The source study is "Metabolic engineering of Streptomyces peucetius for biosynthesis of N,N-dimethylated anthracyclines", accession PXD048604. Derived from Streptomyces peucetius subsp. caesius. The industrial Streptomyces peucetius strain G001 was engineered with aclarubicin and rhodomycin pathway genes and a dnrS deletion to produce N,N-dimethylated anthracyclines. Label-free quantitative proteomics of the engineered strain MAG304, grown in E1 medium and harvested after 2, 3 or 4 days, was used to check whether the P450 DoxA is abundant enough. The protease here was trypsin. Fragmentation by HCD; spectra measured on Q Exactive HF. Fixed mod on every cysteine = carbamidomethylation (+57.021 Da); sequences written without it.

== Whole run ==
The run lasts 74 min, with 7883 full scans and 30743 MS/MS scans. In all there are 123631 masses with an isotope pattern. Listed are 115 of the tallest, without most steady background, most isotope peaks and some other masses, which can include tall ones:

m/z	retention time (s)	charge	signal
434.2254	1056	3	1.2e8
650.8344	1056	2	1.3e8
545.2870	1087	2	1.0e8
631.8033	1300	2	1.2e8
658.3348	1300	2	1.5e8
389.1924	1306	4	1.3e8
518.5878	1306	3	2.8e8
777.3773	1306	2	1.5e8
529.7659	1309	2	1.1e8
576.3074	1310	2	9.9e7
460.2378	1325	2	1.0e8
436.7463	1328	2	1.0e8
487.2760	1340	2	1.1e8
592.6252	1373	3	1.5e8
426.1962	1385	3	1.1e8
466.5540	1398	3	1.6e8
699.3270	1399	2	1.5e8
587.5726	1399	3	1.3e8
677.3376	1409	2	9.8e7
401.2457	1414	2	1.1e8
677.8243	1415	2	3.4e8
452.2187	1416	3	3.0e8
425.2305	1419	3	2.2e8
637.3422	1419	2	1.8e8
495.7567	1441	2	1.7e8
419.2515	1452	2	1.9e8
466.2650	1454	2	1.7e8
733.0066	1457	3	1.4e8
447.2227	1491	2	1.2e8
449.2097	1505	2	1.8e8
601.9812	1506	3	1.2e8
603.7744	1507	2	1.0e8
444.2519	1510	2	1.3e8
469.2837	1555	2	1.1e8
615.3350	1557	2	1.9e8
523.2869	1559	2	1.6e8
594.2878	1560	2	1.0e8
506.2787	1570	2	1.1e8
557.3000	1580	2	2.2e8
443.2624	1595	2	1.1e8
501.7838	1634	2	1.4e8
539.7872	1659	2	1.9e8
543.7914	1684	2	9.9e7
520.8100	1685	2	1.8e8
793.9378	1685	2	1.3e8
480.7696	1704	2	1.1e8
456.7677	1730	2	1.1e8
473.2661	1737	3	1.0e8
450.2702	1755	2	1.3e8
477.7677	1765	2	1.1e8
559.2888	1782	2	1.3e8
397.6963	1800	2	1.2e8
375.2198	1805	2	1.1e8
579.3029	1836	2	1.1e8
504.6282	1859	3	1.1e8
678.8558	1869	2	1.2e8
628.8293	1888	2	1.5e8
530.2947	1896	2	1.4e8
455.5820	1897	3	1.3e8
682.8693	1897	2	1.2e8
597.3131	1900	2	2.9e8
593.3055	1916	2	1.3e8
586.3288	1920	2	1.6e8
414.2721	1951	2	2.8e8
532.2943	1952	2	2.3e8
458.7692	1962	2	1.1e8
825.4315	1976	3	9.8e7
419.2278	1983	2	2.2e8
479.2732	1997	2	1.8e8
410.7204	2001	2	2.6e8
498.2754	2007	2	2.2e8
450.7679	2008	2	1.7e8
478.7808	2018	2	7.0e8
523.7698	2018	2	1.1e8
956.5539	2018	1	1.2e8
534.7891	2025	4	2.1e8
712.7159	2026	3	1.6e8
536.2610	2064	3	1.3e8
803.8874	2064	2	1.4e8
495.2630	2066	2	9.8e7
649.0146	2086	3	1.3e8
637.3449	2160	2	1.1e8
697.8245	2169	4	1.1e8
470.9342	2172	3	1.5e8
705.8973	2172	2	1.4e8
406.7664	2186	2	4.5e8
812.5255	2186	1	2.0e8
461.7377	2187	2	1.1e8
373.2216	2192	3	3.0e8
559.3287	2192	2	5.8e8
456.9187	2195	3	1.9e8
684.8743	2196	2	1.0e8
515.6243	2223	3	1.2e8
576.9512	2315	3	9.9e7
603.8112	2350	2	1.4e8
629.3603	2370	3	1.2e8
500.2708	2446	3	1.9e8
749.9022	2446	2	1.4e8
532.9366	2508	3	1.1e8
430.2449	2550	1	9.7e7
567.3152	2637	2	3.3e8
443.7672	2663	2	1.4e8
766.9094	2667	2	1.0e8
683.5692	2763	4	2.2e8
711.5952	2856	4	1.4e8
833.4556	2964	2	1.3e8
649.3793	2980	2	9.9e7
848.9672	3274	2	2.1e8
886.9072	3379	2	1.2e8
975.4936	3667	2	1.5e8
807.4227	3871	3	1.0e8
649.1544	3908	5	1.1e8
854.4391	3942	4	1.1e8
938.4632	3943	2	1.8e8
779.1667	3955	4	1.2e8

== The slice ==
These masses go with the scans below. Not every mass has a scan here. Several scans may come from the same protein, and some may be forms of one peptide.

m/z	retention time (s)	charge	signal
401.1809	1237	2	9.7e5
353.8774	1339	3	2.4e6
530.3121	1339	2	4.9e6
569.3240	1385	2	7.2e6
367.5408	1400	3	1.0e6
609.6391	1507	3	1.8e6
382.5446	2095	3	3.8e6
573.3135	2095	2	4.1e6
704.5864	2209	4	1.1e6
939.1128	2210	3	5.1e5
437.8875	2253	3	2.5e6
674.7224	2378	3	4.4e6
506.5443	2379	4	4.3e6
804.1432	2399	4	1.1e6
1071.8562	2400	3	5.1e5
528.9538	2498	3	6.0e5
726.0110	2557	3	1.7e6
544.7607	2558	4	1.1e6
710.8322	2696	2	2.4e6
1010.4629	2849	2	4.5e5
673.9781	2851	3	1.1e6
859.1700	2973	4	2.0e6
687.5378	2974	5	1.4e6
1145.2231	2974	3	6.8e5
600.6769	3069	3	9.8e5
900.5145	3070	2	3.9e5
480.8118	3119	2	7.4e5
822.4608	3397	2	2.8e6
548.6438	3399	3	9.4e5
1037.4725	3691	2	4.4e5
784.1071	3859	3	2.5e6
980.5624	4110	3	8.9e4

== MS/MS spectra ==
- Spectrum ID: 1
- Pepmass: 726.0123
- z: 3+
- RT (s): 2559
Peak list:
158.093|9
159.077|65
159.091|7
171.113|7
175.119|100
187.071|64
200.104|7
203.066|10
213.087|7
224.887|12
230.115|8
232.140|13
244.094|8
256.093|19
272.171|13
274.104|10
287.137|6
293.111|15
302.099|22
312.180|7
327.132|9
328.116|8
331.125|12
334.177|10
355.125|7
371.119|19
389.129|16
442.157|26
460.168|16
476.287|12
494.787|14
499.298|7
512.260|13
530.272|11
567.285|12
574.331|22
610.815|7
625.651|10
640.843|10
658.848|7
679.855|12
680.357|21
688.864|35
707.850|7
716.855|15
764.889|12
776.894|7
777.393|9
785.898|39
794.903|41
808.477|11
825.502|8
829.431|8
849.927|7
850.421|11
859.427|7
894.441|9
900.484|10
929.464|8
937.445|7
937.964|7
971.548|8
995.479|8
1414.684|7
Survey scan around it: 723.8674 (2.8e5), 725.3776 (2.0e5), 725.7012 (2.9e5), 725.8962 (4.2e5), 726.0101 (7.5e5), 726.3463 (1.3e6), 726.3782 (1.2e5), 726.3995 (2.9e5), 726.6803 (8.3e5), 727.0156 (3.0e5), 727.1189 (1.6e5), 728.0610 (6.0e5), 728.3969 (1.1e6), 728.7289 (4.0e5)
Peak labels: y1 +R at 175.119; y8(2+) at 574.331; y11(2+) +GGD at 688.864; y13(2+) +PD at 794.903; y16(2+) +SAQ at 937.964; y16(3+) at 625.651; y17(2+) +D at 995.479; b2 +DA at 187.071; b3 +D at 302.099; b4 +S at 389.129; b5 +A at 460.168; y1-NH3 at 158.093; y11-H2O(2+) at 679.855; y11-NH3(2+) at 680.357; y13-H2O(2+) at 785.898; y14-H2O(2+) at 849.927; y14-NH3(2+) at 850.421; b4-H2O at 371.119; b5-H2O at 442.157; a2 at 159.077; a3 at 274.104; int(AQ) at 200.104; int(DS) at 203.066; int(PD) at 213.087; int(SAQ) at 287.137; int(PDGG) at 327.132; immonium W at 159.091
Peptide matches: {"DADSAQPDGGDRWFEVVRR": "90%"}

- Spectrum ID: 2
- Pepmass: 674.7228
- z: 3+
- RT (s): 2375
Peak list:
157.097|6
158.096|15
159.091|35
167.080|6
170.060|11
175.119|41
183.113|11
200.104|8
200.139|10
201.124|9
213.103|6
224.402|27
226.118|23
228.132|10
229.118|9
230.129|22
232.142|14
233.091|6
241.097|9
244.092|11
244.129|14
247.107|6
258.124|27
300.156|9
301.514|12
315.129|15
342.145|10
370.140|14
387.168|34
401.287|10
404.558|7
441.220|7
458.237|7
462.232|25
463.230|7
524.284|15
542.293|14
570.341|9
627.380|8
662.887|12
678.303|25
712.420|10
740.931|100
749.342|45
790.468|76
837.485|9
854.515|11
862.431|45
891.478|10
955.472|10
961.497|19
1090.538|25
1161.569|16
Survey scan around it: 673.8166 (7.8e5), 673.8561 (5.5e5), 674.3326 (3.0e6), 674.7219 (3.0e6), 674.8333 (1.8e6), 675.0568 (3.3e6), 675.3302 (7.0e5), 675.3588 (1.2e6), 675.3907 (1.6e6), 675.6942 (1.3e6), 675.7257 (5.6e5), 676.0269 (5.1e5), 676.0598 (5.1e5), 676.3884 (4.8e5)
Peak labels: y1 +R at 175.119; y3 +LI at 401.287; y5 +PE at 627.380; y7 +AR at 854.515; y12(2+) at 662.887; y13(2+) +V at 712.420; y14(2+) +G at 740.931; y15(2+) +V at 790.468; b3 +AGA at 200.104; b4 +D at 315.129; b6 +KV at 542.293; b7(2+) +G at 300.156; y7-NH3 at 837.485; b6-H2O at 524.284; int(TAA-H2O) at 226.118; int(GAD) at 244.092; int(TAA) at 244.129
Peptide matches: {"AGADKVGVNTAAIARPELIR": "99%"}

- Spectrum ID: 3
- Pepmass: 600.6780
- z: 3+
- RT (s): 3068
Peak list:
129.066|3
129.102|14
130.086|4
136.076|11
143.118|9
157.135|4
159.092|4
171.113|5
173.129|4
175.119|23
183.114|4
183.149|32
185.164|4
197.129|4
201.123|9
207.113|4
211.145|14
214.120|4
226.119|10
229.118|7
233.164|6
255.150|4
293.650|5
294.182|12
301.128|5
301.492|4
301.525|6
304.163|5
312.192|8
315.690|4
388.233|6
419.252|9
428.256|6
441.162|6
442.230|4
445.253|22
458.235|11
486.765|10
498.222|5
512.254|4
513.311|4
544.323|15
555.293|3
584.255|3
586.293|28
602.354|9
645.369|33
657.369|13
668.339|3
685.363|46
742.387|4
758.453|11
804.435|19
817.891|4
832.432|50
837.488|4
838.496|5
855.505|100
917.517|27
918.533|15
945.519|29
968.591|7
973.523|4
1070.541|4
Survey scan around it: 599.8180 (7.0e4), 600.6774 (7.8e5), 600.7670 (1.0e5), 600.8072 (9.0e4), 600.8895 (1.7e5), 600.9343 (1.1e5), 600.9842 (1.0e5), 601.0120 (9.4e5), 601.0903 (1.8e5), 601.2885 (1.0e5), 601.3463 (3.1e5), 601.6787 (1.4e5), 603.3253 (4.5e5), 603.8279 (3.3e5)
Peak labels: y1 +R at 175.119; y4 +GGV at 388.233; y5 +G at 445.253; y6 +V at 544.323; y7 +T at 645.369; y8 +L at 758.453; y9 +P at 855.505; y9(2+) at 428.256; y10 +I at 968.591; b4 at 458.235; b5 +Q at 586.293; b5(2+) at 293.650; b6 +V at 685.363; b7 +F at 832.432; b8 +I at 945.519; y9-H2O at 837.488; y9-H2O(2+) at 419.252; b6-NH3 at 668.339; a6 at 657.369; a7 at 804.435; a8 at 917.517; int(TV-CO) at 173.129; int(TV-H2O) at 183.114; int(IP-CO) at 183.149; int(TV) at 201.123; int(IP) at 211.145; int(VGG) at 214.120; int(PLT-H2O) at 294.182; int(PLT) at 312.192
Peptide matches: {"RTAEQVFIPLTVGGGVR": "99%"}

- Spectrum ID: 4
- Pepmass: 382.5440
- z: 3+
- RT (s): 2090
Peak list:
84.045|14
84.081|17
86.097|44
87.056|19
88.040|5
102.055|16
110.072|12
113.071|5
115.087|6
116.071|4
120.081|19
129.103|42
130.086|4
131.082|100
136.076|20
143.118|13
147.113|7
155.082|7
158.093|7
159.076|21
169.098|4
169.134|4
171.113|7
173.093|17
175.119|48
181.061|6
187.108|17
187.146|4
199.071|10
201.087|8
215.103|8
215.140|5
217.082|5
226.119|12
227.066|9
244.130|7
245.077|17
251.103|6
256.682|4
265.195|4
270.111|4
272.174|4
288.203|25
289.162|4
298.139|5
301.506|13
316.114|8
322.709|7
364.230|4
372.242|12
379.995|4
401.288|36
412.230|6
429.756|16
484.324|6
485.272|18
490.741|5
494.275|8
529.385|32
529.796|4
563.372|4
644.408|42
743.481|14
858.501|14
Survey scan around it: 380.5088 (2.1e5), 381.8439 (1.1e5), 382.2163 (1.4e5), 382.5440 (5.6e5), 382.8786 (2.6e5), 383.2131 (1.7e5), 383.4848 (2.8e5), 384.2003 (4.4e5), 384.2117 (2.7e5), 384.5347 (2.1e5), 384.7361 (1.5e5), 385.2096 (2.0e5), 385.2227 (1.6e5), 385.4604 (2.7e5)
Peak labels: y1 +R at 175.119; y2 +L at 288.203; y3 +L at 401.288; y4 +K at 529.385; y4(2+) at 265.195; y5 +D at 644.408; y5(2+) at 322.709; y6 +V at 743.481; y6(2+) at 372.242; y7 +D at 858.501; y7(2+) at 429.756; y8(2+) +E at 494.275; y9(2+) +A at 529.796; b2 +SA at 159.076; y1-NH3 at 158.093; y4-NH3(2+) at 256.682; y8-H2O(2+) at 485.272; b3-H2O at 270.111; a2 at 131.082; int(AE-CO) at 173.093; int(DV-CO) at 187.108; int(AE) at 201.087; int(DV) at 215.103; int(ED-CO) at 217.082; int(ED-H2O) at 227.066; int(DK) at 244.130; int(ED) at 245.077; int(AED) at 316.114; immonium E-H2O at 84.045; immonium K-NH3 at 84.081; immonium L/I at 86.097; immonium D at 88.040; immonium E at 102.055
Peptide matches: {"SAEDVDKLLR": "99%"}

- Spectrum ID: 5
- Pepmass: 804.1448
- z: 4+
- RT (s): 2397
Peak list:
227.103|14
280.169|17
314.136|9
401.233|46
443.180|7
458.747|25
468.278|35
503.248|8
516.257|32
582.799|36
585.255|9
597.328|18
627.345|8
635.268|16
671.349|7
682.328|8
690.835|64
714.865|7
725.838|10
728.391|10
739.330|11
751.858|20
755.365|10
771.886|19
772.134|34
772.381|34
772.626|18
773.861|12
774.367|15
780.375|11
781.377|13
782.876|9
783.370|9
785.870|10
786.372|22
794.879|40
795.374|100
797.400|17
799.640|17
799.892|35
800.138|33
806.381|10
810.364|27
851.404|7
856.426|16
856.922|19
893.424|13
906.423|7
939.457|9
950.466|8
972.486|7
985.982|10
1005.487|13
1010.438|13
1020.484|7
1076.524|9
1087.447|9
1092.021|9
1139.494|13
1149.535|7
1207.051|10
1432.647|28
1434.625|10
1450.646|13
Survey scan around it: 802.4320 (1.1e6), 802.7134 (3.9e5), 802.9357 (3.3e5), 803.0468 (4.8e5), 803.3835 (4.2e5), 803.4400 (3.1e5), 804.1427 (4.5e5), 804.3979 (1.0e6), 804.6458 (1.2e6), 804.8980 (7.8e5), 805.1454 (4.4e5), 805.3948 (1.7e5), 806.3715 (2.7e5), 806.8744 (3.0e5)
Peak labels: y4(2+) at 280.169; y6(2+) +LE at 401.233; y7(2+) +D at 458.747; y8(2+) +D at 516.257; y13(2+) at 751.858; y16(2+) +PAD at 893.424; y27(4+) at 771.886; b5 at 627.345; b12(2+) at 714.865; b15(2+) +PAD at 856.426; b17(2+) +ST at 950.466; b18(2+) +A at 985.982; b20(2+) +PD at 1092.021; b21(2+) +D at 1149.535; b22(2+) +D at 1207.051; y5-NH3 at 671.349; p-H2O(4+) at 799.640; p-NH3(4+) at 799.892; y27(4+) isotope at 772.134; y27(4+) 2nd isotope at 772.381; y27(4+) 3rd isotope at 772.626; p-NH3(4+) isotope at 800.138; b15(2+) isotope at 856.922
Peptide matches: {"ELRVEGECLSVRPADSTAPDDDLEERVR": "90%"}

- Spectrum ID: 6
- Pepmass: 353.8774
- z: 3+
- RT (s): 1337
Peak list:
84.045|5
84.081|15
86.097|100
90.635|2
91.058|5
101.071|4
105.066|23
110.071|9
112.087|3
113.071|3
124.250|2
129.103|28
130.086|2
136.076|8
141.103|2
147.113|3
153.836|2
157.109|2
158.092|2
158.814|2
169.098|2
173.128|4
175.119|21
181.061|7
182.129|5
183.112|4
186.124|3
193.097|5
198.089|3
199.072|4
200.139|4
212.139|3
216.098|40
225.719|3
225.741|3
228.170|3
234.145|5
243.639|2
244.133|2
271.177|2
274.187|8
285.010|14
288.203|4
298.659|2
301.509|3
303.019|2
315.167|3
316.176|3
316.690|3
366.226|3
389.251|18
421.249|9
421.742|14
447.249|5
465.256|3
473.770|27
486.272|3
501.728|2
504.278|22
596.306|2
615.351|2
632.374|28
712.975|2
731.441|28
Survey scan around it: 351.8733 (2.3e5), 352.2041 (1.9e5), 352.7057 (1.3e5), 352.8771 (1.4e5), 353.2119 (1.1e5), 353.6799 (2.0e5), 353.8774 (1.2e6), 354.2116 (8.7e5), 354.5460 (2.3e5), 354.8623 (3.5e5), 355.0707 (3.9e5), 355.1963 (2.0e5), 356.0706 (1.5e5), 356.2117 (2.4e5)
Peak labels: y1 +R at 175.119; y2 +L at 288.203; y3 +T at 389.251; y4 +D at 504.278; y5 +K at 632.374; y5(2+) at 316.690; y6 +V at 731.441; y6(2+) at 366.226; y8(2+) +SQ at 473.770; y1-H2O at 157.109; y1-NH3 at 158.092; y2-NH3 at 271.177; y3-H2O(2+) at 186.124; y4-H2O at 486.272; y4-H2O(2+) at 243.639; y4-NH3(2+) at 244.133; y5-NH3 at 615.351; y7-H2O(2+) at 421.249; y7-NH3(2+) at 421.742; y8-NH3(2+) at 465.256; b2-H2O at 183.112; a2 at 173.128; int(SQ-H2O) at 198.089; int(SQ) at 216.098; int(VK) at 228.170; int(SQV) at 315.167; immonium Q-NH3 at 84.045; immonium K-NH3 at 84.081; immonium L/I at 86.097; immonium Q at 101.071; immonium R-NH3 at 112.087
Peptide matches: {"ISQVKDTLR": "99%"}

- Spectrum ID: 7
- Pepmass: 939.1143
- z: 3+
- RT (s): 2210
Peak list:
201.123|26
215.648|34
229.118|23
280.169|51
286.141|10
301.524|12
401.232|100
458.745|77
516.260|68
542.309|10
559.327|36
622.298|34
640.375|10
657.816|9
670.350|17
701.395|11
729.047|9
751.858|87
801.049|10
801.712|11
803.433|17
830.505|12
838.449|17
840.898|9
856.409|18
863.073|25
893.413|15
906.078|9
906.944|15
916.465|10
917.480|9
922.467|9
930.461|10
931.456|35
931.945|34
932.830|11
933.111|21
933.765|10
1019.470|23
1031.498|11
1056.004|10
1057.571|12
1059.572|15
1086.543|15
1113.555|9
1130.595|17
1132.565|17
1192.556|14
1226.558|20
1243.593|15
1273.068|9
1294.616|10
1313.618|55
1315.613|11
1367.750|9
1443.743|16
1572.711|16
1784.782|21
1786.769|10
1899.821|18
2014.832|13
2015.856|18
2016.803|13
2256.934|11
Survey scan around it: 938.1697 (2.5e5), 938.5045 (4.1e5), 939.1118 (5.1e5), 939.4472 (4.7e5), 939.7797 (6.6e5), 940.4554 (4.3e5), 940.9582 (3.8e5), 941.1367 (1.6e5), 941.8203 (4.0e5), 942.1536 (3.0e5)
Relative to scan 5, this peptide measures about 398.23 Da lighter. Shared peaks include that scan's y4(2+), y6(2+), y7(2+), y8(2+), y13(2+) and y16(2+). Moved by the same mass: that scan's b5 to 229.118 (b2 here).
Peak labels: y3(2+) +RVR at 215.648; y4 +E at 559.327; y4(2+) at 280.169; y6(2+) +LE at 401.232; y7(2+) +D at 458.745; y8 +D at 1031.498; y8(2+) at 516.260; y10 +PD at 1243.593; y10(2+) at 622.298; y11(2+) +A at 657.816; y13(2+) +ST at 751.858; y16(2+) +PAD at 893.413; y23(3+) at 863.073; b2 +VE at 229.118; b3 +G at 286.141; b12 at 1313.618; b15 +STA at 1572.711; b18 +PDD at 1899.821; y4-NH3 at 542.309; y10-NH3 at 1226.558; y19-NH3(2+) at 1056.004; y21-NH3(2+) at 1192.556; a2 at 201.123; p-H2O(3+) at 933.111
Peptide matches: {"VEGECLSVRPADSTAPDDDLEERVR": "90%"}

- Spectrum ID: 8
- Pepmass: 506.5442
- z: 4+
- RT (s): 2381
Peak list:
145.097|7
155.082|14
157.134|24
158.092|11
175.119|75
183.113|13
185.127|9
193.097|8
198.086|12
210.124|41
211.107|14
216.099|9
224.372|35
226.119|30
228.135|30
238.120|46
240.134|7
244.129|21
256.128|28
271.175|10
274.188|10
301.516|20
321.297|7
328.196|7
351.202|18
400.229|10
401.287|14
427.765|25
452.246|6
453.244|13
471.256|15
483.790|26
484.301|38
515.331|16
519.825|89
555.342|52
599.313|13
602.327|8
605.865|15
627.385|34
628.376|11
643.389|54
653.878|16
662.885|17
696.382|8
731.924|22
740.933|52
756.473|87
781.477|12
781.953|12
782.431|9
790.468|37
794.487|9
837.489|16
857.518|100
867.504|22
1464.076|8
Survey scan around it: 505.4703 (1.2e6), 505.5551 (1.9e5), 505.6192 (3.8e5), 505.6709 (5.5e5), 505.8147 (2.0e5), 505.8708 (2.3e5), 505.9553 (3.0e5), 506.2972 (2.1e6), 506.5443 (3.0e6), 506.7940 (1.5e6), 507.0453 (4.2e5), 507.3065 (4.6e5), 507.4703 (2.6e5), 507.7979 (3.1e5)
Peak labels: y1 +R at 175.119; y3 +LI at 401.287; y5 +PE at 627.385; y7(2+) +AR at 427.765; y8(2+) +I at 484.301; y9(2+) +A at 519.825; y10(2+) +A at 555.342; y11(2+) +T at 605.865; y12(2+) +N at 662.885; y14(2+) +GV at 740.933; y15(2+) +V at 790.468; b7 at 599.313; y1-NH3 at 158.092; y2-NH3 at 271.175; y7-NH3 at 837.489; y12-H2O(2+) at 653.878; y14-H2O(2+) at 731.924; y15-NH3(2+) at 781.953; int(AI-CO) at 157.134; int(AI) at 185.127; int(NT-H2O) at 198.086; int(NT) at 216.099; int(DK) at 244.129
Peptide matches: {"AGADKVGVNTAAIARPELIR isolated at M+1": "99%"}

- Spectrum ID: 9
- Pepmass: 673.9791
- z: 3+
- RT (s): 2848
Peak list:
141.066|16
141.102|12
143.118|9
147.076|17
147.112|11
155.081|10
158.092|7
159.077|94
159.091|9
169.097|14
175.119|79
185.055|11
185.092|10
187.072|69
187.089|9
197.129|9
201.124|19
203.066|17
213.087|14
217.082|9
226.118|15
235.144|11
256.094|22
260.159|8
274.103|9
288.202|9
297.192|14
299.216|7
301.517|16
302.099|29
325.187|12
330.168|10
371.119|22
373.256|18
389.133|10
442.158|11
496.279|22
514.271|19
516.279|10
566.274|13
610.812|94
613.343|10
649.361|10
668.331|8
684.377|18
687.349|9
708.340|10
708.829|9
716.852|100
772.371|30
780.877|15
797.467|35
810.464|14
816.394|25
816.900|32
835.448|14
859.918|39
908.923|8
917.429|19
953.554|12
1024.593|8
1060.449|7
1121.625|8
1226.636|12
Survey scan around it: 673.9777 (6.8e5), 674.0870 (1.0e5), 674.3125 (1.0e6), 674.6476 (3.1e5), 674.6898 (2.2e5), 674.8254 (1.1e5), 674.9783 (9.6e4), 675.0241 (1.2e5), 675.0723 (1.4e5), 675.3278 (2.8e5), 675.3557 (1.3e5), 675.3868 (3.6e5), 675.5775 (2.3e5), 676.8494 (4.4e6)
Compared with scan 1, the neutral mass is about 156.10 Da lighter. Recurring here: that scan's b2, b3, b4 and y1. Moved by the same mass, divided by the ion's charge: scan 1's y8(2+) to 496.279 (y7(2+) here), y11(2+) to 610.812 (y10(2+) here), y13(2+) to 716.852 (y12(2+) here), y16(2+) to 859.918 (y15(2+) here), y17(2+) to 917.429 (y16(2+) here).
Peak labels: y1 +R at 175.119; y3 +VV at 373.256; y5 +FE at 649.361; y5(2+) at 325.187; y6 +W at 835.448; y7(2+) +R at 496.279; y10(2+) +GGD at 610.812; y11(2+) +D at 668.331; y12(2+) +P at 716.852; y13(2+) +Q at 780.877; y14(2+) +A at 816.394; y15(2+) +S at 859.918; y16(2+) +D at 917.429; b2 +DA at 187.072; b3 +D at 302.099; b4 +S at 389.133; y1-NH3 at 158.092; y12-NH3(2+) at 708.340; y13-NH3(2+) at 772.371; y16-NH3(2+) at 908.923; b4-H2O at 371.119; b5-H2O at 442.158; a2 at 159.077; a3 at 274.103; int(DS-H2O) at 185.055; int(PD-CO) at 185.092; int(DS) at 203.066; int(PD) at 213.087; int(QP) at 226.118; immonium W at 159.091; y14(2+) isotope at 816.900
Peptide matches: {"DADSAQPDGGDRWFEVVR": "99%"}

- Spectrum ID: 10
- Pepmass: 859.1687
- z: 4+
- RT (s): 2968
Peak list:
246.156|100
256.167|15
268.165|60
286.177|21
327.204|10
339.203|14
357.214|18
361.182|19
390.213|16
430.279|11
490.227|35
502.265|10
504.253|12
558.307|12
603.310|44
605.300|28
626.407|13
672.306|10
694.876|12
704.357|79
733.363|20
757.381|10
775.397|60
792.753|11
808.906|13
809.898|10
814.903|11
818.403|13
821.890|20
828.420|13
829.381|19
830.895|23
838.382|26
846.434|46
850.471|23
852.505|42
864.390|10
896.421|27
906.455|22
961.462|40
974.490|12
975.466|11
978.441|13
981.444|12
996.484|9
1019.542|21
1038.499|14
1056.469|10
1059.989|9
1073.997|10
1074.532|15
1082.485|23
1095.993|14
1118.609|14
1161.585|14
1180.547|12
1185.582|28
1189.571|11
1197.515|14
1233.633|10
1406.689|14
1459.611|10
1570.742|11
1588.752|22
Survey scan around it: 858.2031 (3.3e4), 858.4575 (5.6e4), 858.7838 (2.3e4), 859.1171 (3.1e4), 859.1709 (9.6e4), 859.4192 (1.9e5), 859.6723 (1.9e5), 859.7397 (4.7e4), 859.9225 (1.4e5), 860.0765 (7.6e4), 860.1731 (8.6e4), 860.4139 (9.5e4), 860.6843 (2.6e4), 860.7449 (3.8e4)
Peak labels: y2 +AR at 246.156; y3 +D at 361.182; y4 +E at 490.227; y5 +L at 603.310; y6 +T at 704.357; y7 +A at 775.397; y8 +A at 846.434; y9 +D at 961.462; y11 +DL at 1189.571; y31(4+) at 830.895; b3 +LTA at 286.177; y7-H2O at 757.381; y8-H2O at 828.420; b3-H2O at 268.165; int(ALA) at 256.167; int(TALA) at 357.214
Peptide matches: {"LTALAYPEGHPYHHTPIGSMADLDAATLEDAR": "90%"}

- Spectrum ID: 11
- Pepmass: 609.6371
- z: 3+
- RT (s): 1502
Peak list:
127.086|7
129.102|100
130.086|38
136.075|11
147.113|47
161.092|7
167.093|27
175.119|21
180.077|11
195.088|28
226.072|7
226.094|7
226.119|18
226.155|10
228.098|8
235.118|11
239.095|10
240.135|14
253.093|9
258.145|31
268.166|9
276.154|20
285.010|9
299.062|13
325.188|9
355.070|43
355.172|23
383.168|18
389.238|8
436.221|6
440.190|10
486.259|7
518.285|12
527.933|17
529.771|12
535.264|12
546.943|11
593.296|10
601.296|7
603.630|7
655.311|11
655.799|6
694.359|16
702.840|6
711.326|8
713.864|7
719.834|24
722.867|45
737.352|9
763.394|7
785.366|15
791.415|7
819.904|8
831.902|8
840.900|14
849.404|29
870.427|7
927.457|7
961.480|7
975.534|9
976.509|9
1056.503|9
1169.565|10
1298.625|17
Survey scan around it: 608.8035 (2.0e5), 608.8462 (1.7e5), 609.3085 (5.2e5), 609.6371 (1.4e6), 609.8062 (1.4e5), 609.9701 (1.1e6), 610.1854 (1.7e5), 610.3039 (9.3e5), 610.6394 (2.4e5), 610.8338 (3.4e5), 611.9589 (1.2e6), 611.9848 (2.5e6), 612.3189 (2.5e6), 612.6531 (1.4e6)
Peak labels: y1 +K at 147.113; y2 +E at 276.154; y3 +L at 389.238; y4 +E at 518.285; y12(2+) at 694.359; y13(2+) +G at 722.867; y14(3+) +H at 527.933; y15(2+) +G at 819.904; y15(3+) at 546.943; y16(2+) +T at 870.427; b4 at 383.168; b5 +G at 440.190; b13(2+) at 655.311; b14(2+) +E at 719.834; b16(2+) +LE at 840.900; y1-H2O at 129.102; y1-NH3 at 130.086; y2-H2O at 258.145; y13-H2O(2+) at 713.864; b3-H2O at 228.098; b14-NH3(2+) at 711.326; b16-H2O(2+) at 831.902; a2 at 161.092; a4 at 355.172; p-H2O(3+) at 603.630; int(GPL) at 268.166
Peptide matches: {"STGHGPLVSDRSDELEK": "99%"}

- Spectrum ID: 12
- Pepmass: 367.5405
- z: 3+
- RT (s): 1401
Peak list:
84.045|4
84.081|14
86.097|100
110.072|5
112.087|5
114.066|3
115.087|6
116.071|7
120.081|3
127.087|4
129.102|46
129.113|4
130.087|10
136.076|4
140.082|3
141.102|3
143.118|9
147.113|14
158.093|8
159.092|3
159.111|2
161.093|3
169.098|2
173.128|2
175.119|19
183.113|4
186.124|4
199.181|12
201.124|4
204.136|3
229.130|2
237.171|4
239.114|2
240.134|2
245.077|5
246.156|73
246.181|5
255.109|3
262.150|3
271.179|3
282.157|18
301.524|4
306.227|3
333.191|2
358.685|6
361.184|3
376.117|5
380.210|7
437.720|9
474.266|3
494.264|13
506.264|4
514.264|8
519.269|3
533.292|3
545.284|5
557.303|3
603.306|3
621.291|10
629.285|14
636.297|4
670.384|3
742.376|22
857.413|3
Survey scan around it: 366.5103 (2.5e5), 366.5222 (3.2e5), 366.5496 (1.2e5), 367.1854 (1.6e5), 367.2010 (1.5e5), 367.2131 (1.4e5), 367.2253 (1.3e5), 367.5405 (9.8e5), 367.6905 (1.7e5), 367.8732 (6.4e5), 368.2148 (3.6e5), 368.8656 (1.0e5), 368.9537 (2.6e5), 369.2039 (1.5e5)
Peak labels: y1 +R at 175.119; y2 +A at 246.156; y3 +D at 361.184; y4 +I at 474.266; y5 +E at 603.306; y6(2+) +R at 380.210; y7(2+) +D at 437.720; y8(2+) +I at 494.264; y1-NH3 at 158.093; y2-NH3 at 229.130; y6-NH3 at 742.376; y7-NH3 at 857.413; a2 at 199.181; int(IDRE) at 514.264; immonium E-H2O at 84.045; immonium L/I at 86.097; immonium R-NH3 at 112.087; immonium R at 129.113
Peptide matches: {"IIDREIDAR": "99%"}

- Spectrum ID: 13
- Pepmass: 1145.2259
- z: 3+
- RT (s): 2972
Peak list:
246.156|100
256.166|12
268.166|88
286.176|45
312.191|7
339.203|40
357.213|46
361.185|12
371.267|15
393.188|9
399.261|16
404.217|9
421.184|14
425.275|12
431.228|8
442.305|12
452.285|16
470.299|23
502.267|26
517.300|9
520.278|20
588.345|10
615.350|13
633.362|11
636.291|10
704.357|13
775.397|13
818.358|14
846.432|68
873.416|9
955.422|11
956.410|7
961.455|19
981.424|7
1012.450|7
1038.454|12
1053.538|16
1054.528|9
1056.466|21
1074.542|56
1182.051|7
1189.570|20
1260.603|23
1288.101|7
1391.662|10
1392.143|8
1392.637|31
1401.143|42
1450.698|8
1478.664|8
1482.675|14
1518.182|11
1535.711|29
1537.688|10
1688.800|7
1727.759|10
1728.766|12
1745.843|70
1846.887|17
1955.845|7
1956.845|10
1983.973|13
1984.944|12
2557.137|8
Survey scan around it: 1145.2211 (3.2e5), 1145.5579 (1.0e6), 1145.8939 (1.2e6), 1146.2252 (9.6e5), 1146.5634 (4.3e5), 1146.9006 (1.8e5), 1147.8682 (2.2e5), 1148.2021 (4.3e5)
Same neutral mass as scan 10, at another charge and at about the same time. Shared peaks include that scan's b3, y2, y3, y6, y7, y8, y9 and y11.
Peak labels: y2 +AR at 246.156; y3 +D at 361.185; y6 +TLE at 704.357; y7 +A at 775.397; y8 +A at 846.432; y9 +D at 961.455; y10 +L at 1074.542; y11 +D at 1189.570; y12 +A at 1260.603; y13 +M at 1391.662; y14 +S at 1478.664; y15 +G at 1535.711; y17 +PI at 1745.843; y17(2+) at 873.416; y18 +T at 1846.887; y19 +H at 1983.973; y24(2+) at 1288.101; y26(2+) +PE at 1401.143; y27(2+) +Y at 1482.675; y28(2+) +A at 1518.182; b3 +LTA at 286.176; b4 +L at 399.261; b5 +A at 470.299; b6 +Y at 633.362; b10 at 1053.538; b13 +PYH at 1450.698; b15 +HT at 1688.800; y22-H2O(2+) at 1182.051; y26-H2O(2+) at 1392.143; y26-NH3(2+) at 1392.637; b3-H2O at 268.166; b5-H2O at 452.285; b6-H2O at 615.350; a4 at 371.267; a5 at 442.305; int(ALA) at 256.166; int(TPI) at 312.191; int(TALA) at 357.213; int(PEGH) at 421.184; int(PYHHT) at 636.291
Peptide matches: {"LTALAYPEGHPYHHTPIGSMADLDAATLEDAR": "99%"}

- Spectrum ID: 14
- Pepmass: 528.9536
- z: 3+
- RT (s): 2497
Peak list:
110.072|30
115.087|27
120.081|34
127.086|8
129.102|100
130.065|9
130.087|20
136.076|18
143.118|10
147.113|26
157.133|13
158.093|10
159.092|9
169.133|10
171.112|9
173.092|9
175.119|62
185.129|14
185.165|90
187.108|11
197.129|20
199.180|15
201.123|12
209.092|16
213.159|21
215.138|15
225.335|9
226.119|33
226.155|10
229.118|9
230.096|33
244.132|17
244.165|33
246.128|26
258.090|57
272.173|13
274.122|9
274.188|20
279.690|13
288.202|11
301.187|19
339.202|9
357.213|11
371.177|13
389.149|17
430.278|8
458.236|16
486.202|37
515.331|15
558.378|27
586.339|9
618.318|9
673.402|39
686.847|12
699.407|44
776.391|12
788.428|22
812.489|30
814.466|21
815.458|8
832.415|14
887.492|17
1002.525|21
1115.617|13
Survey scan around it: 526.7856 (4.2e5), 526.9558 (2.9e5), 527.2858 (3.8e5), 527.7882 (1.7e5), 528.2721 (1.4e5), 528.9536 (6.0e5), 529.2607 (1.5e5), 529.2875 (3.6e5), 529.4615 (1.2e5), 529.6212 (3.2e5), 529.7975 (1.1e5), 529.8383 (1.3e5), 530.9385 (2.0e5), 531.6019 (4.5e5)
Peak labels: y1 +K at 147.113; y5 at 558.378; y5(2+) at 279.690; y6 +N[Deamidated] at 673.402; y7 +D at 788.428; y8 +V at 887.492; y9 +D at 1002.525; y10 +L at 1115.617; y12(2+) +PC at 686.847; y12(3+) at 458.236; b2 +VI at 213.159; y1-H2O at 129.102; y1-NH3 at 130.087; a2 at 185.165; int(IPC) at 371.177; int(CLD) at 389.149; int(PCLD) at 486.202
Peptide matches: {"VIPCLDVDN[Deamidated]GRVVK": "99%"}

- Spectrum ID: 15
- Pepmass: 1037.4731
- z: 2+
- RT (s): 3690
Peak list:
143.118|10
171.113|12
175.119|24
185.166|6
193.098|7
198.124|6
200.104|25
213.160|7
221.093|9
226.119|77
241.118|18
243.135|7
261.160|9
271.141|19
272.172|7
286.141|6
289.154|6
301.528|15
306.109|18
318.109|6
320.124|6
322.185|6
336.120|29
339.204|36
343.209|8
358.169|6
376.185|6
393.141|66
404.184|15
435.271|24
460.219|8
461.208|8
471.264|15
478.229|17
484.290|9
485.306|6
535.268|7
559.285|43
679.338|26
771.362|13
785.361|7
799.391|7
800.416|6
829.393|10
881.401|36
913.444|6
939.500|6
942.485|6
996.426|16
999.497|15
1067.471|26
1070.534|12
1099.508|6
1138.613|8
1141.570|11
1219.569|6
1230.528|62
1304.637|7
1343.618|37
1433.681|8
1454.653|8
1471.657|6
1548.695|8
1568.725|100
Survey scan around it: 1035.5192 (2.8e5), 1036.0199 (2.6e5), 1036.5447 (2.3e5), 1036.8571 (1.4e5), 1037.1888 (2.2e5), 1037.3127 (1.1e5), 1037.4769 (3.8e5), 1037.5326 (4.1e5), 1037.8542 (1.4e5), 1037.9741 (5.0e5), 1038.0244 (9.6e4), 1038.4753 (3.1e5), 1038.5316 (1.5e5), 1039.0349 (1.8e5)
Peak labels: y1 +R at 175.119; y2 +F at 322.185; y3 +L at 435.271; y5 +ED at 679.338; y7 +SD at 881.401; y8 +D at 996.426; y9 +A at 1067.471; y10 +Y at 1230.528; y11 +I at 1343.618; y12 +Q at 1471.657; y13 +P at 1568.725; b3 +DGY at 336.120; b4 +G at 393.141; y12-NH3 at 1454.653; b3-H2O at 318.109; int(GI-CO) at 143.118; int(GI) at 171.113; int(GY-CO) at 193.098; int(PQ-CO) at 198.124; int(GY) at 221.093; int(PQ) at 226.119; int(LF) at 261.160; int(IPQ) at 339.204; int(DLF) at 376.185
Peptide matches: {"DGYGIPQIYADSDEDLFR": "99%"}

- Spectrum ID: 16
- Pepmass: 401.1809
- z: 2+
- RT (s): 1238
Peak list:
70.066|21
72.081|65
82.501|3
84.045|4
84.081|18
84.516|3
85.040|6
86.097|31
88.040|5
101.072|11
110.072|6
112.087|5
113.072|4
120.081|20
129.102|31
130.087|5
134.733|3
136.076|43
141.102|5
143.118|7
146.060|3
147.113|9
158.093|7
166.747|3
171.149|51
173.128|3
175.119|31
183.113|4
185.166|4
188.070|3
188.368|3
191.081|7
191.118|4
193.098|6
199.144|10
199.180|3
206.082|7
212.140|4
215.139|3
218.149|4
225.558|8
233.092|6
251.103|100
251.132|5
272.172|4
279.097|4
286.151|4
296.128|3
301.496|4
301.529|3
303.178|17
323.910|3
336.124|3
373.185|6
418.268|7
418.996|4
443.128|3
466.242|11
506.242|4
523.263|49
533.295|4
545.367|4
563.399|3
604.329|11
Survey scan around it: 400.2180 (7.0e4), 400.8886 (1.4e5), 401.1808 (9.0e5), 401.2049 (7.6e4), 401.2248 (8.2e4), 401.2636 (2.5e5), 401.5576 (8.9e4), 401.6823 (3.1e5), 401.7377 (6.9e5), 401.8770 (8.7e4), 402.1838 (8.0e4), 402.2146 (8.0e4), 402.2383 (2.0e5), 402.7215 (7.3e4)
Peak labels: y1 +R at 175.119; y3 +GA at 303.178; y4 +Y at 466.242; y5 +G at 523.263; b2 +DY at 279.097; y1-NH3 at 158.093; y3-NH3 at 286.151; y5-NH3 at 506.242; a1 at 88.040; a2 at 251.103; immonium R-NH3 at 112.087; immonium Y at 136.076
Peptide matches: {"DYGYGAR": "90%"}

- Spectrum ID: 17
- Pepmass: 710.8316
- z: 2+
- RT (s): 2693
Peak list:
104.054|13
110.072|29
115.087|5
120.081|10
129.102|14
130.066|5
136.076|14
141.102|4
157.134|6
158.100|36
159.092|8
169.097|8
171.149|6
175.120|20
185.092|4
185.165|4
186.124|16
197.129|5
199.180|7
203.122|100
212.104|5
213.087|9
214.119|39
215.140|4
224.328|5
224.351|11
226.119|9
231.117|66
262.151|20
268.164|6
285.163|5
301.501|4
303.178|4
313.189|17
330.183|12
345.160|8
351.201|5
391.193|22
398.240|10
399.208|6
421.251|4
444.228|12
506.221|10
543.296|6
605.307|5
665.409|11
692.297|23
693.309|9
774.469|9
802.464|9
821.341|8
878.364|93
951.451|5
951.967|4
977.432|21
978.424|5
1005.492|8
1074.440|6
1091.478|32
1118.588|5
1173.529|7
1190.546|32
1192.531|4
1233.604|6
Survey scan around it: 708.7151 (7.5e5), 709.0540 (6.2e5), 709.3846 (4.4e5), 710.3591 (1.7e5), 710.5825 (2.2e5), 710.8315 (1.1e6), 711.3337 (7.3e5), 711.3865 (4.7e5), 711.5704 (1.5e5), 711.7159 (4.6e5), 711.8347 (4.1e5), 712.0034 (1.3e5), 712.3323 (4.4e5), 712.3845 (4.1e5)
Peak labels: no assignments
Peptide matches: no peptide assigned

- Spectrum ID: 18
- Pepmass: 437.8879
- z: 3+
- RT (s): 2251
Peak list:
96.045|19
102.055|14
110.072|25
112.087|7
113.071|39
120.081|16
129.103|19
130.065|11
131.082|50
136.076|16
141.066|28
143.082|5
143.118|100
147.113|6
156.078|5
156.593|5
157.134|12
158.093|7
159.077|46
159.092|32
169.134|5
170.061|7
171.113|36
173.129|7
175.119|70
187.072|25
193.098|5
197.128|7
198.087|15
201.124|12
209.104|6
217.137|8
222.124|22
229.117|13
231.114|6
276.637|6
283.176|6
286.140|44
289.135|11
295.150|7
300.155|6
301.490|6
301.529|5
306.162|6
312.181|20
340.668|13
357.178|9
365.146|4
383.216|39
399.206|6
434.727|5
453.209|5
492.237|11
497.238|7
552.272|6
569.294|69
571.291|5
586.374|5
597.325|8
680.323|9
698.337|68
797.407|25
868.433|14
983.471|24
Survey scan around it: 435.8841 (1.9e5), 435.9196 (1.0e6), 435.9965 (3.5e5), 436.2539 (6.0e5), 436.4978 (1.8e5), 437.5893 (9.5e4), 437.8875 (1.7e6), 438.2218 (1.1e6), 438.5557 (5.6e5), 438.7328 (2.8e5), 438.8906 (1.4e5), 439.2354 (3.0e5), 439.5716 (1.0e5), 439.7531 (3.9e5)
Peak labels: y1 +R at 175.119; y2 +H at 312.181; y2(2+) at 156.593; y3 +A at 383.216; y4 +W at 569.294; y5 +E at 698.337; y6 +V at 797.407; y6(2+) at 399.206; y7(2+) +A at 434.727; y8 +D at 983.471; y8(2+) at 492.237; b2 +GT at 159.077; y1-NH3 at 158.093; y2-NH3 at 295.150; y4-NH3 at 552.272; y4-NH3(2+) at 276.637; y5-H2O at 680.323; y5-H2O(2+) at 340.668; b2-H2O at 141.066; b3-H2O at 198.087; b6-H2O at 497.238; a2 at 131.082; int(GI-CO) at 143.118; int(GI) at 171.113; int(DA) at 187.072; int(ID-CO) at 201.124; int(AH) at 209.104; int(ID) at 229.117; int(GID) at 286.140; int(IDA) at 300.155; int(GIDA) at 357.178; immonium E at 102.055; immonium H at 110.072; immonium R-NH3 at 112.087; immonium W at 159.092
Peptide matches: {"GTGIDAVEWAHR": "99%"}

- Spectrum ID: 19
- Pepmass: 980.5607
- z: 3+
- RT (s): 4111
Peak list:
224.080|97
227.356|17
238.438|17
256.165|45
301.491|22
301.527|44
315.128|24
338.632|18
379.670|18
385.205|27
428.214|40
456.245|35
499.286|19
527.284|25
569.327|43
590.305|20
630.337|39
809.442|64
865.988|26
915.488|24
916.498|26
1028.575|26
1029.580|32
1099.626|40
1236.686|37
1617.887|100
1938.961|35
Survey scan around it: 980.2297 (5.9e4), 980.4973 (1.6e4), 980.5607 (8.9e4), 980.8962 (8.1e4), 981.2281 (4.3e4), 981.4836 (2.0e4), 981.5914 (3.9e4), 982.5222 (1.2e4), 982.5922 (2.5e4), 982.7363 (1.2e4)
Peak labels: y6 at 630.337; y11 at 1099.626; y12 +H at 1236.686; y16 at 1617.887; y16(2+) at 809.442; y17(2+) +L at 865.988; b4 at 385.205; b5 +A at 456.245; b6 +A at 527.284; a6 at 499.286; int(AAI) at 256.165; int(GDAA) at 315.128; int(PANVHA) at 590.305
Peptide matches: {"VLGDAAIIEAALALPANVHALTALPGFGPR isolated at M+1": "90%"}

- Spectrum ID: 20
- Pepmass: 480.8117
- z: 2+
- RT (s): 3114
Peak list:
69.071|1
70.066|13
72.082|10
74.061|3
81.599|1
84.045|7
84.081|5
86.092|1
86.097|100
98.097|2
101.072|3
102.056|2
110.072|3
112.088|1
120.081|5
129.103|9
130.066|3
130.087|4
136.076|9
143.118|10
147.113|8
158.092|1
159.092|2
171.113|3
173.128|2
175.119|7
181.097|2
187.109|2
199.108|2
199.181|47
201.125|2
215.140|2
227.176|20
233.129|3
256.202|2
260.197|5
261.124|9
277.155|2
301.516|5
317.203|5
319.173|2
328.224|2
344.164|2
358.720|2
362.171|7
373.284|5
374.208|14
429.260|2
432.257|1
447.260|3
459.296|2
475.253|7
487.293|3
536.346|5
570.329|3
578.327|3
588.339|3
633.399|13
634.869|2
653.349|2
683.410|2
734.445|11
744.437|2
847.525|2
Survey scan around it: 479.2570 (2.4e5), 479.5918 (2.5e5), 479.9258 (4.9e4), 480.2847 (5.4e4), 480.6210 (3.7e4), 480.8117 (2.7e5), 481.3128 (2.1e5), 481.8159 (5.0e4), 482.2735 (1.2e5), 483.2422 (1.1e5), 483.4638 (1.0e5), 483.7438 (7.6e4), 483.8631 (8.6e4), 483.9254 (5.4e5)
Peak labels: y1 +K at 147.113; y2 +L at 260.197; y3 +L at 373.284; y4 +Y at 536.346; y5 +P at 633.399; y5(2+) at 317.203; y6 +T at 734.445; y7 +L at 847.525; b2 +LL at 227.176; b3 +T at 328.224; b5 +PY at 588.339; y1-H2O at 129.103; y1-NH3 at 130.087; y6-H2O(2+) at 358.720; b5-H2O at 570.329; b6-H2O at 683.410; a2 at 199.181; int(TP-CO) at 171.113; int(TP-H2O) at 181.097; int(TP) at 199.108; int(LT) at 215.140; int(PY-CO) at 233.129; int(PY) at 261.124; int(YL) at 277.155; int(TPY-H2O) at 344.164; int(TPY) at 362.171; int(PYL) at 374.208; int(LTPY) at 475.253; int(PYLL) at 487.293; immonium P at 70.066; immonium T at 74.061; immonium K-NH3 at 84.081; immonium L/I at 86.097; immonium Y at 136.076
Peptide matches: {"LLTPYLLK": "99%"}

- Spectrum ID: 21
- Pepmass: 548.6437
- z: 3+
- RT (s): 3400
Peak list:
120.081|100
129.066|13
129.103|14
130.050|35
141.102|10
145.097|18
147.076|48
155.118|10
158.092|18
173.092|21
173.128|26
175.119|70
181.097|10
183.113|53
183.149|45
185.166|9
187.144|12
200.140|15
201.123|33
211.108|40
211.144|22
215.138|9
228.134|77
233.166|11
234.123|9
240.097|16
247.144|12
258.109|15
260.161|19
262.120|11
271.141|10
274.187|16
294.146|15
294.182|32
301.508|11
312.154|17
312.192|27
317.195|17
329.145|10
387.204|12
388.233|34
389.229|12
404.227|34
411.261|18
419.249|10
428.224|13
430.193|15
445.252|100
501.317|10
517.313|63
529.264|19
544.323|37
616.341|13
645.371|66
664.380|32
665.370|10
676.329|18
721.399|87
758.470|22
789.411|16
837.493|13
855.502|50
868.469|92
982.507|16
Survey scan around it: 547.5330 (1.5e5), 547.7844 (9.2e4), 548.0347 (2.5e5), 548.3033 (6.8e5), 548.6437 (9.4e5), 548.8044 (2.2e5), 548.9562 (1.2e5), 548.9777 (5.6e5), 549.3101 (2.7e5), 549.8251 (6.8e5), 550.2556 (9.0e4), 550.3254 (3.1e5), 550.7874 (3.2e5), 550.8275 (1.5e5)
Against scan 3, the neutral mass is about 156.10 Da lighter. Recurring here: that scan's y1, y4, y5, y6, y7 and y9. Moved by the same mass: scan 3's b5 to 430.193 (b4 here), b6 to 529.264 (b5 here), b7 to 676.329 (b6 here), b8 to 789.411 (b7 here).
Peak labels: y1 +R at 175.119; y2 +V at 274.187; y4 +GG at 388.233; y5 +G at 445.252; y6 +V at 544.323; y7 +T at 645.371; y9 +PL at 855.502; b2 +TA at 173.092; b4 +EQ at 430.193; b5 +V at 529.264; b6 +F at 676.329; b7 +I at 789.411; y1-NH3 at 158.092; y5-NH3 at 428.224; y9-H2O at 837.493; y9-H2O(2+) at 419.249; b8-H2O at 868.469; a2 at 145.097; int(TV-CO) at 173.128; int(TV-H2O) at 183.113; int(IP-CO) at 183.149; int(LT-CO) at 187.144; int(QV-CO) at 200.140; int(TV) at 201.123; int(IP) at 211.144; int(LT) at 215.138; int(QV) at 228.134; int(EQ-H2O) at 240.097; int(VF) at 247.144; int(EQ) at 258.109; int(VGGG) at 271.141; int(PLT-H2O) at 294.182; int(PLT) at 312.192; int(AEQ) at 329.145; int(PLTV) at 411.261; immonium F at 120.081
Peptide matches: {"TAEQVFIPLTVGGGVR": "99%"}

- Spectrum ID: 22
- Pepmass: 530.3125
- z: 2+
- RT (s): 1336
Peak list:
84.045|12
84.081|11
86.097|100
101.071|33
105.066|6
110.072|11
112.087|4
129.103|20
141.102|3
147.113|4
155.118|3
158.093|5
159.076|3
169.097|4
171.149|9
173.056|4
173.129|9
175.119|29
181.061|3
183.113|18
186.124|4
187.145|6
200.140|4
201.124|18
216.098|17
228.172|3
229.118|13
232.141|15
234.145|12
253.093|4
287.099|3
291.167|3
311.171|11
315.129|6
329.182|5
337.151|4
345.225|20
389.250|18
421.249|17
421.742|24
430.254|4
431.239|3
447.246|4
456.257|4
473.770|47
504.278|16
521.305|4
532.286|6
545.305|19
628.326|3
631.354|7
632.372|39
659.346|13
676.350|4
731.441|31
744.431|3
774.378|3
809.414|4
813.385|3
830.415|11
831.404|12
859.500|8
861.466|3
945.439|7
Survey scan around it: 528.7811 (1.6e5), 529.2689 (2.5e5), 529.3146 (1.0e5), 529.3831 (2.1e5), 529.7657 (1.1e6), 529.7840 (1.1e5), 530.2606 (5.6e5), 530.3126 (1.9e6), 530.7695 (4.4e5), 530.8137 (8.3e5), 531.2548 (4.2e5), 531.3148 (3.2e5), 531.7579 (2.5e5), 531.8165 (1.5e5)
The same neutral mass as scan 6, in a different charge state and at about the same time. Shared peaks include scan 6's y1, y3, y4, y5, y6 and y8(2+).
Peak labels: y1 +R at 175.119; y3 +TL at 389.250; y4 +D at 504.278; y5 +K at 632.372; y6 +V at 731.441; y7 +Q at 859.500; y7(2+) at 430.254; y8(2+) +S at 473.770; b2 +IS at 201.124; b3 +Q at 329.182; y1-NH3 at 158.093; y7-H2O(2+) at 421.249; y7-NH3(2+) at 421.742; b2-H2O at 183.113; b3-H2O at 311.171; a2 at 173.129; p-H2O(2+) at 521.305; int(SQ) at 216.098; int(VK) at 228.172; immonium Q-NH3 at 84.045; immonium K-NH3 at 84.081; immonium L/I at 86.097; immonium Q at 101.071; immonium R-NH3 at 112.087
Peptide matches: {"ISQVKDTLR": "99%"}
Likely co-fragmented peptide: LDGNNAELGR (2+), giving b2 at 229.118; y2 at 232.141; y3 at 345.225; y5 at 545.305; y6 at 659.346; y8 at 830.415; y9 at 945.439

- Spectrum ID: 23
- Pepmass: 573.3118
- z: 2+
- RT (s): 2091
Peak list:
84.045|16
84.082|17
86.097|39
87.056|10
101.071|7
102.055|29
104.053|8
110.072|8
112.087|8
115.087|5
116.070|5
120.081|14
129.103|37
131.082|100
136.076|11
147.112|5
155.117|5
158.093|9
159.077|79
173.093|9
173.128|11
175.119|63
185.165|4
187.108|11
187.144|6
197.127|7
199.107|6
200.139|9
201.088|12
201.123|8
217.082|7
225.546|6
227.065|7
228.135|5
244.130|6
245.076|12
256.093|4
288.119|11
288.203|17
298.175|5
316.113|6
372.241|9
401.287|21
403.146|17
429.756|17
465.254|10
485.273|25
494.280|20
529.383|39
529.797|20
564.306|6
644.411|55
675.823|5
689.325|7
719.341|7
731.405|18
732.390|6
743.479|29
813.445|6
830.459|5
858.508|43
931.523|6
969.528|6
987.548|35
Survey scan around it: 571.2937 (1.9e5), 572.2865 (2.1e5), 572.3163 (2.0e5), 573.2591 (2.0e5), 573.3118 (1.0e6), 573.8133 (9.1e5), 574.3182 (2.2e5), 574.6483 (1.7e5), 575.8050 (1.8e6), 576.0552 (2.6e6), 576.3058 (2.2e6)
Same neutral mass as scan 4, in a different charge state and at about the same time. Recurring here: that scan's y4, y5, y6, y6(2+), y7, y7(2+), y8(2+) and y9(2+).
Peak labels: y1 +R at 175.119; y2 +L at 288.203; y3 +L at 401.287; y4 +K at 529.383; y5 +D at 644.411; y6 +V at 743.479; y6(2+) at 372.241; y7 +D at 858.508; y7(2+) at 429.756; y8 +E at 987.548; y8(2+) at 494.280; y9(2+) +A at 529.797; b2 +SA at 159.077; b3 +E at 288.119; b4 +D at 403.146; y1-NH3 at 158.093; y8-H2O(2+) at 485.273; a2 at 131.082; p-H2O(2+) at 564.306; int(AE-CO) at 173.093; int(AE) at 201.088; int(ED-CO) at 217.082; int(ED-H2O) at 227.065; int(DK) at 244.130; int(ED) at 245.076; int(AED) at 316.113; immonium E-H2O at 84.045; immonium K-NH3 at 84.082; immonium L/I at 86.097; immonium E at 102.055; immonium R-NH3 at 112.087
Peptide matches: {"SAEDVDKLLR": "99%"}

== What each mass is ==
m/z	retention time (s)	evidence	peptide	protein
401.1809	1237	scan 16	DYGYGAR	Penicillin acylase family protein (A0ABY6I9K5)
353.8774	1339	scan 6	ISQVKDTLR	hisF
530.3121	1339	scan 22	ISQVKDTLR	hisF
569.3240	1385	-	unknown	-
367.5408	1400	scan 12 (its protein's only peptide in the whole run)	IIDREIDAR	4-hydroxybenzoate octaprenyltransferase (A0ABY6IL26) (rests on one peptide)
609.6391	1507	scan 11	STGHGPLVSDRSDELEK	Penicillin acylase family protein (A0ABY6I9K5)
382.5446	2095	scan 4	SAEDVDKLLR	hisF
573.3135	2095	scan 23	SAEDVDKLLR	hisF
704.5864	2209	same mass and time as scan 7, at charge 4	VEGECLSVRPADSTAPDDDLEERVR	Penicillin acylase family protein (A0ABY6I9K5)
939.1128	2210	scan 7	VEGECLSVRPADSTAPDDDLEERVR	Penicillin acylase family protein (A0ABY6I9K5)
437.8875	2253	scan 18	GTGIDAVEWAHR	hisF
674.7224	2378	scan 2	AGADKVGVNTAAIARPELIR	hisF
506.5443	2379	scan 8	AGADKVGVNTAAIARPELIR isolated at M+1	hisF
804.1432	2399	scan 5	ELRVEGECLSVRPADSTAPDDDLEERVR	Penicillin acylase family protein (A0ABY6I9K5)
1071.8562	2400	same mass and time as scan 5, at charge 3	ELRVEGECLSVRPADSTAPDDDLEERVR	Penicillin acylase family protein (A0ABY6I9K5)
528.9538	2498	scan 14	VIPCLDVDN[Deamidated]GRVVK	hisF
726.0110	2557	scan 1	DADSAQPDGGDRWFEVVRR	Penicillin acylase family protein (A0ABY6I9K5)
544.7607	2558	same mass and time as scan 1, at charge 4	DADSAQPDGGDRWFEVVRR	Penicillin acylase family protein (A0ABY6I9K5)
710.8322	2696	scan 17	unknown	-
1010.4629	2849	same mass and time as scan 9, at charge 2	DADSAQPDGGDRWFEVVR	Penicillin acylase family protein (A0ABY6I9K5)
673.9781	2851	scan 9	DADSAQPDGGDRWFEVVR	Penicillin acylase family protein (A0ABY6I9K5)
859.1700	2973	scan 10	LTALAYPEGHPYHHTPIGSMADLDAATLEDAR	-
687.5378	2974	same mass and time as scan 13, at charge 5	LTALAYPEGHPYHHTPIGSMADLDAATLEDAR	-
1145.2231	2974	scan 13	LTALAYPEGHPYHHTPIGSMADLDAATLEDAR	-
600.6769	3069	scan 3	RTAEQVFIPLTVGGGVR	hisF
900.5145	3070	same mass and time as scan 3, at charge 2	RTAEQVFIPLTVGGGVR	hisF
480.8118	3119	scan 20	LLTPYLLK	Penicillin acylase family protein (A0ABY6I9K5)
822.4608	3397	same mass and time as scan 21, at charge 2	TAEQVFIPLTVGGGVR	hisF
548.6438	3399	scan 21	TAEQVFIPLTVGGGVR	hisF
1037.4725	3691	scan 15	DGYGIPQIYADSDEDLFR	Penicillin acylase family protein (A0ABY6I9K5)
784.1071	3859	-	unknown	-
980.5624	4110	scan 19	VLGDAAIIEAALALPANVHALTALPGFGPR isolated at M+1	-

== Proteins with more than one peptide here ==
- Scans 1, 5, 7, 9, 11, 15, 16 and 20: 8 peptides of Penicillin acylase family protein (OGH68_15010, A0ABY6I9K5). These scans cover residues 69-86, 445-461, 601-607, 644-651, 702-729 and 735-753 of its 932 residues.
- Scans 2, 3, 4, 6, 8, 14, 18, 21, 22 and 23: 7 peptides of Imidazole glycerol phosphate synthase subunit HisF (hisF, A0ABY6I3N0). These scans cover residues 7-20, 69-115, 150-161 and 236-244 of its 251 residues.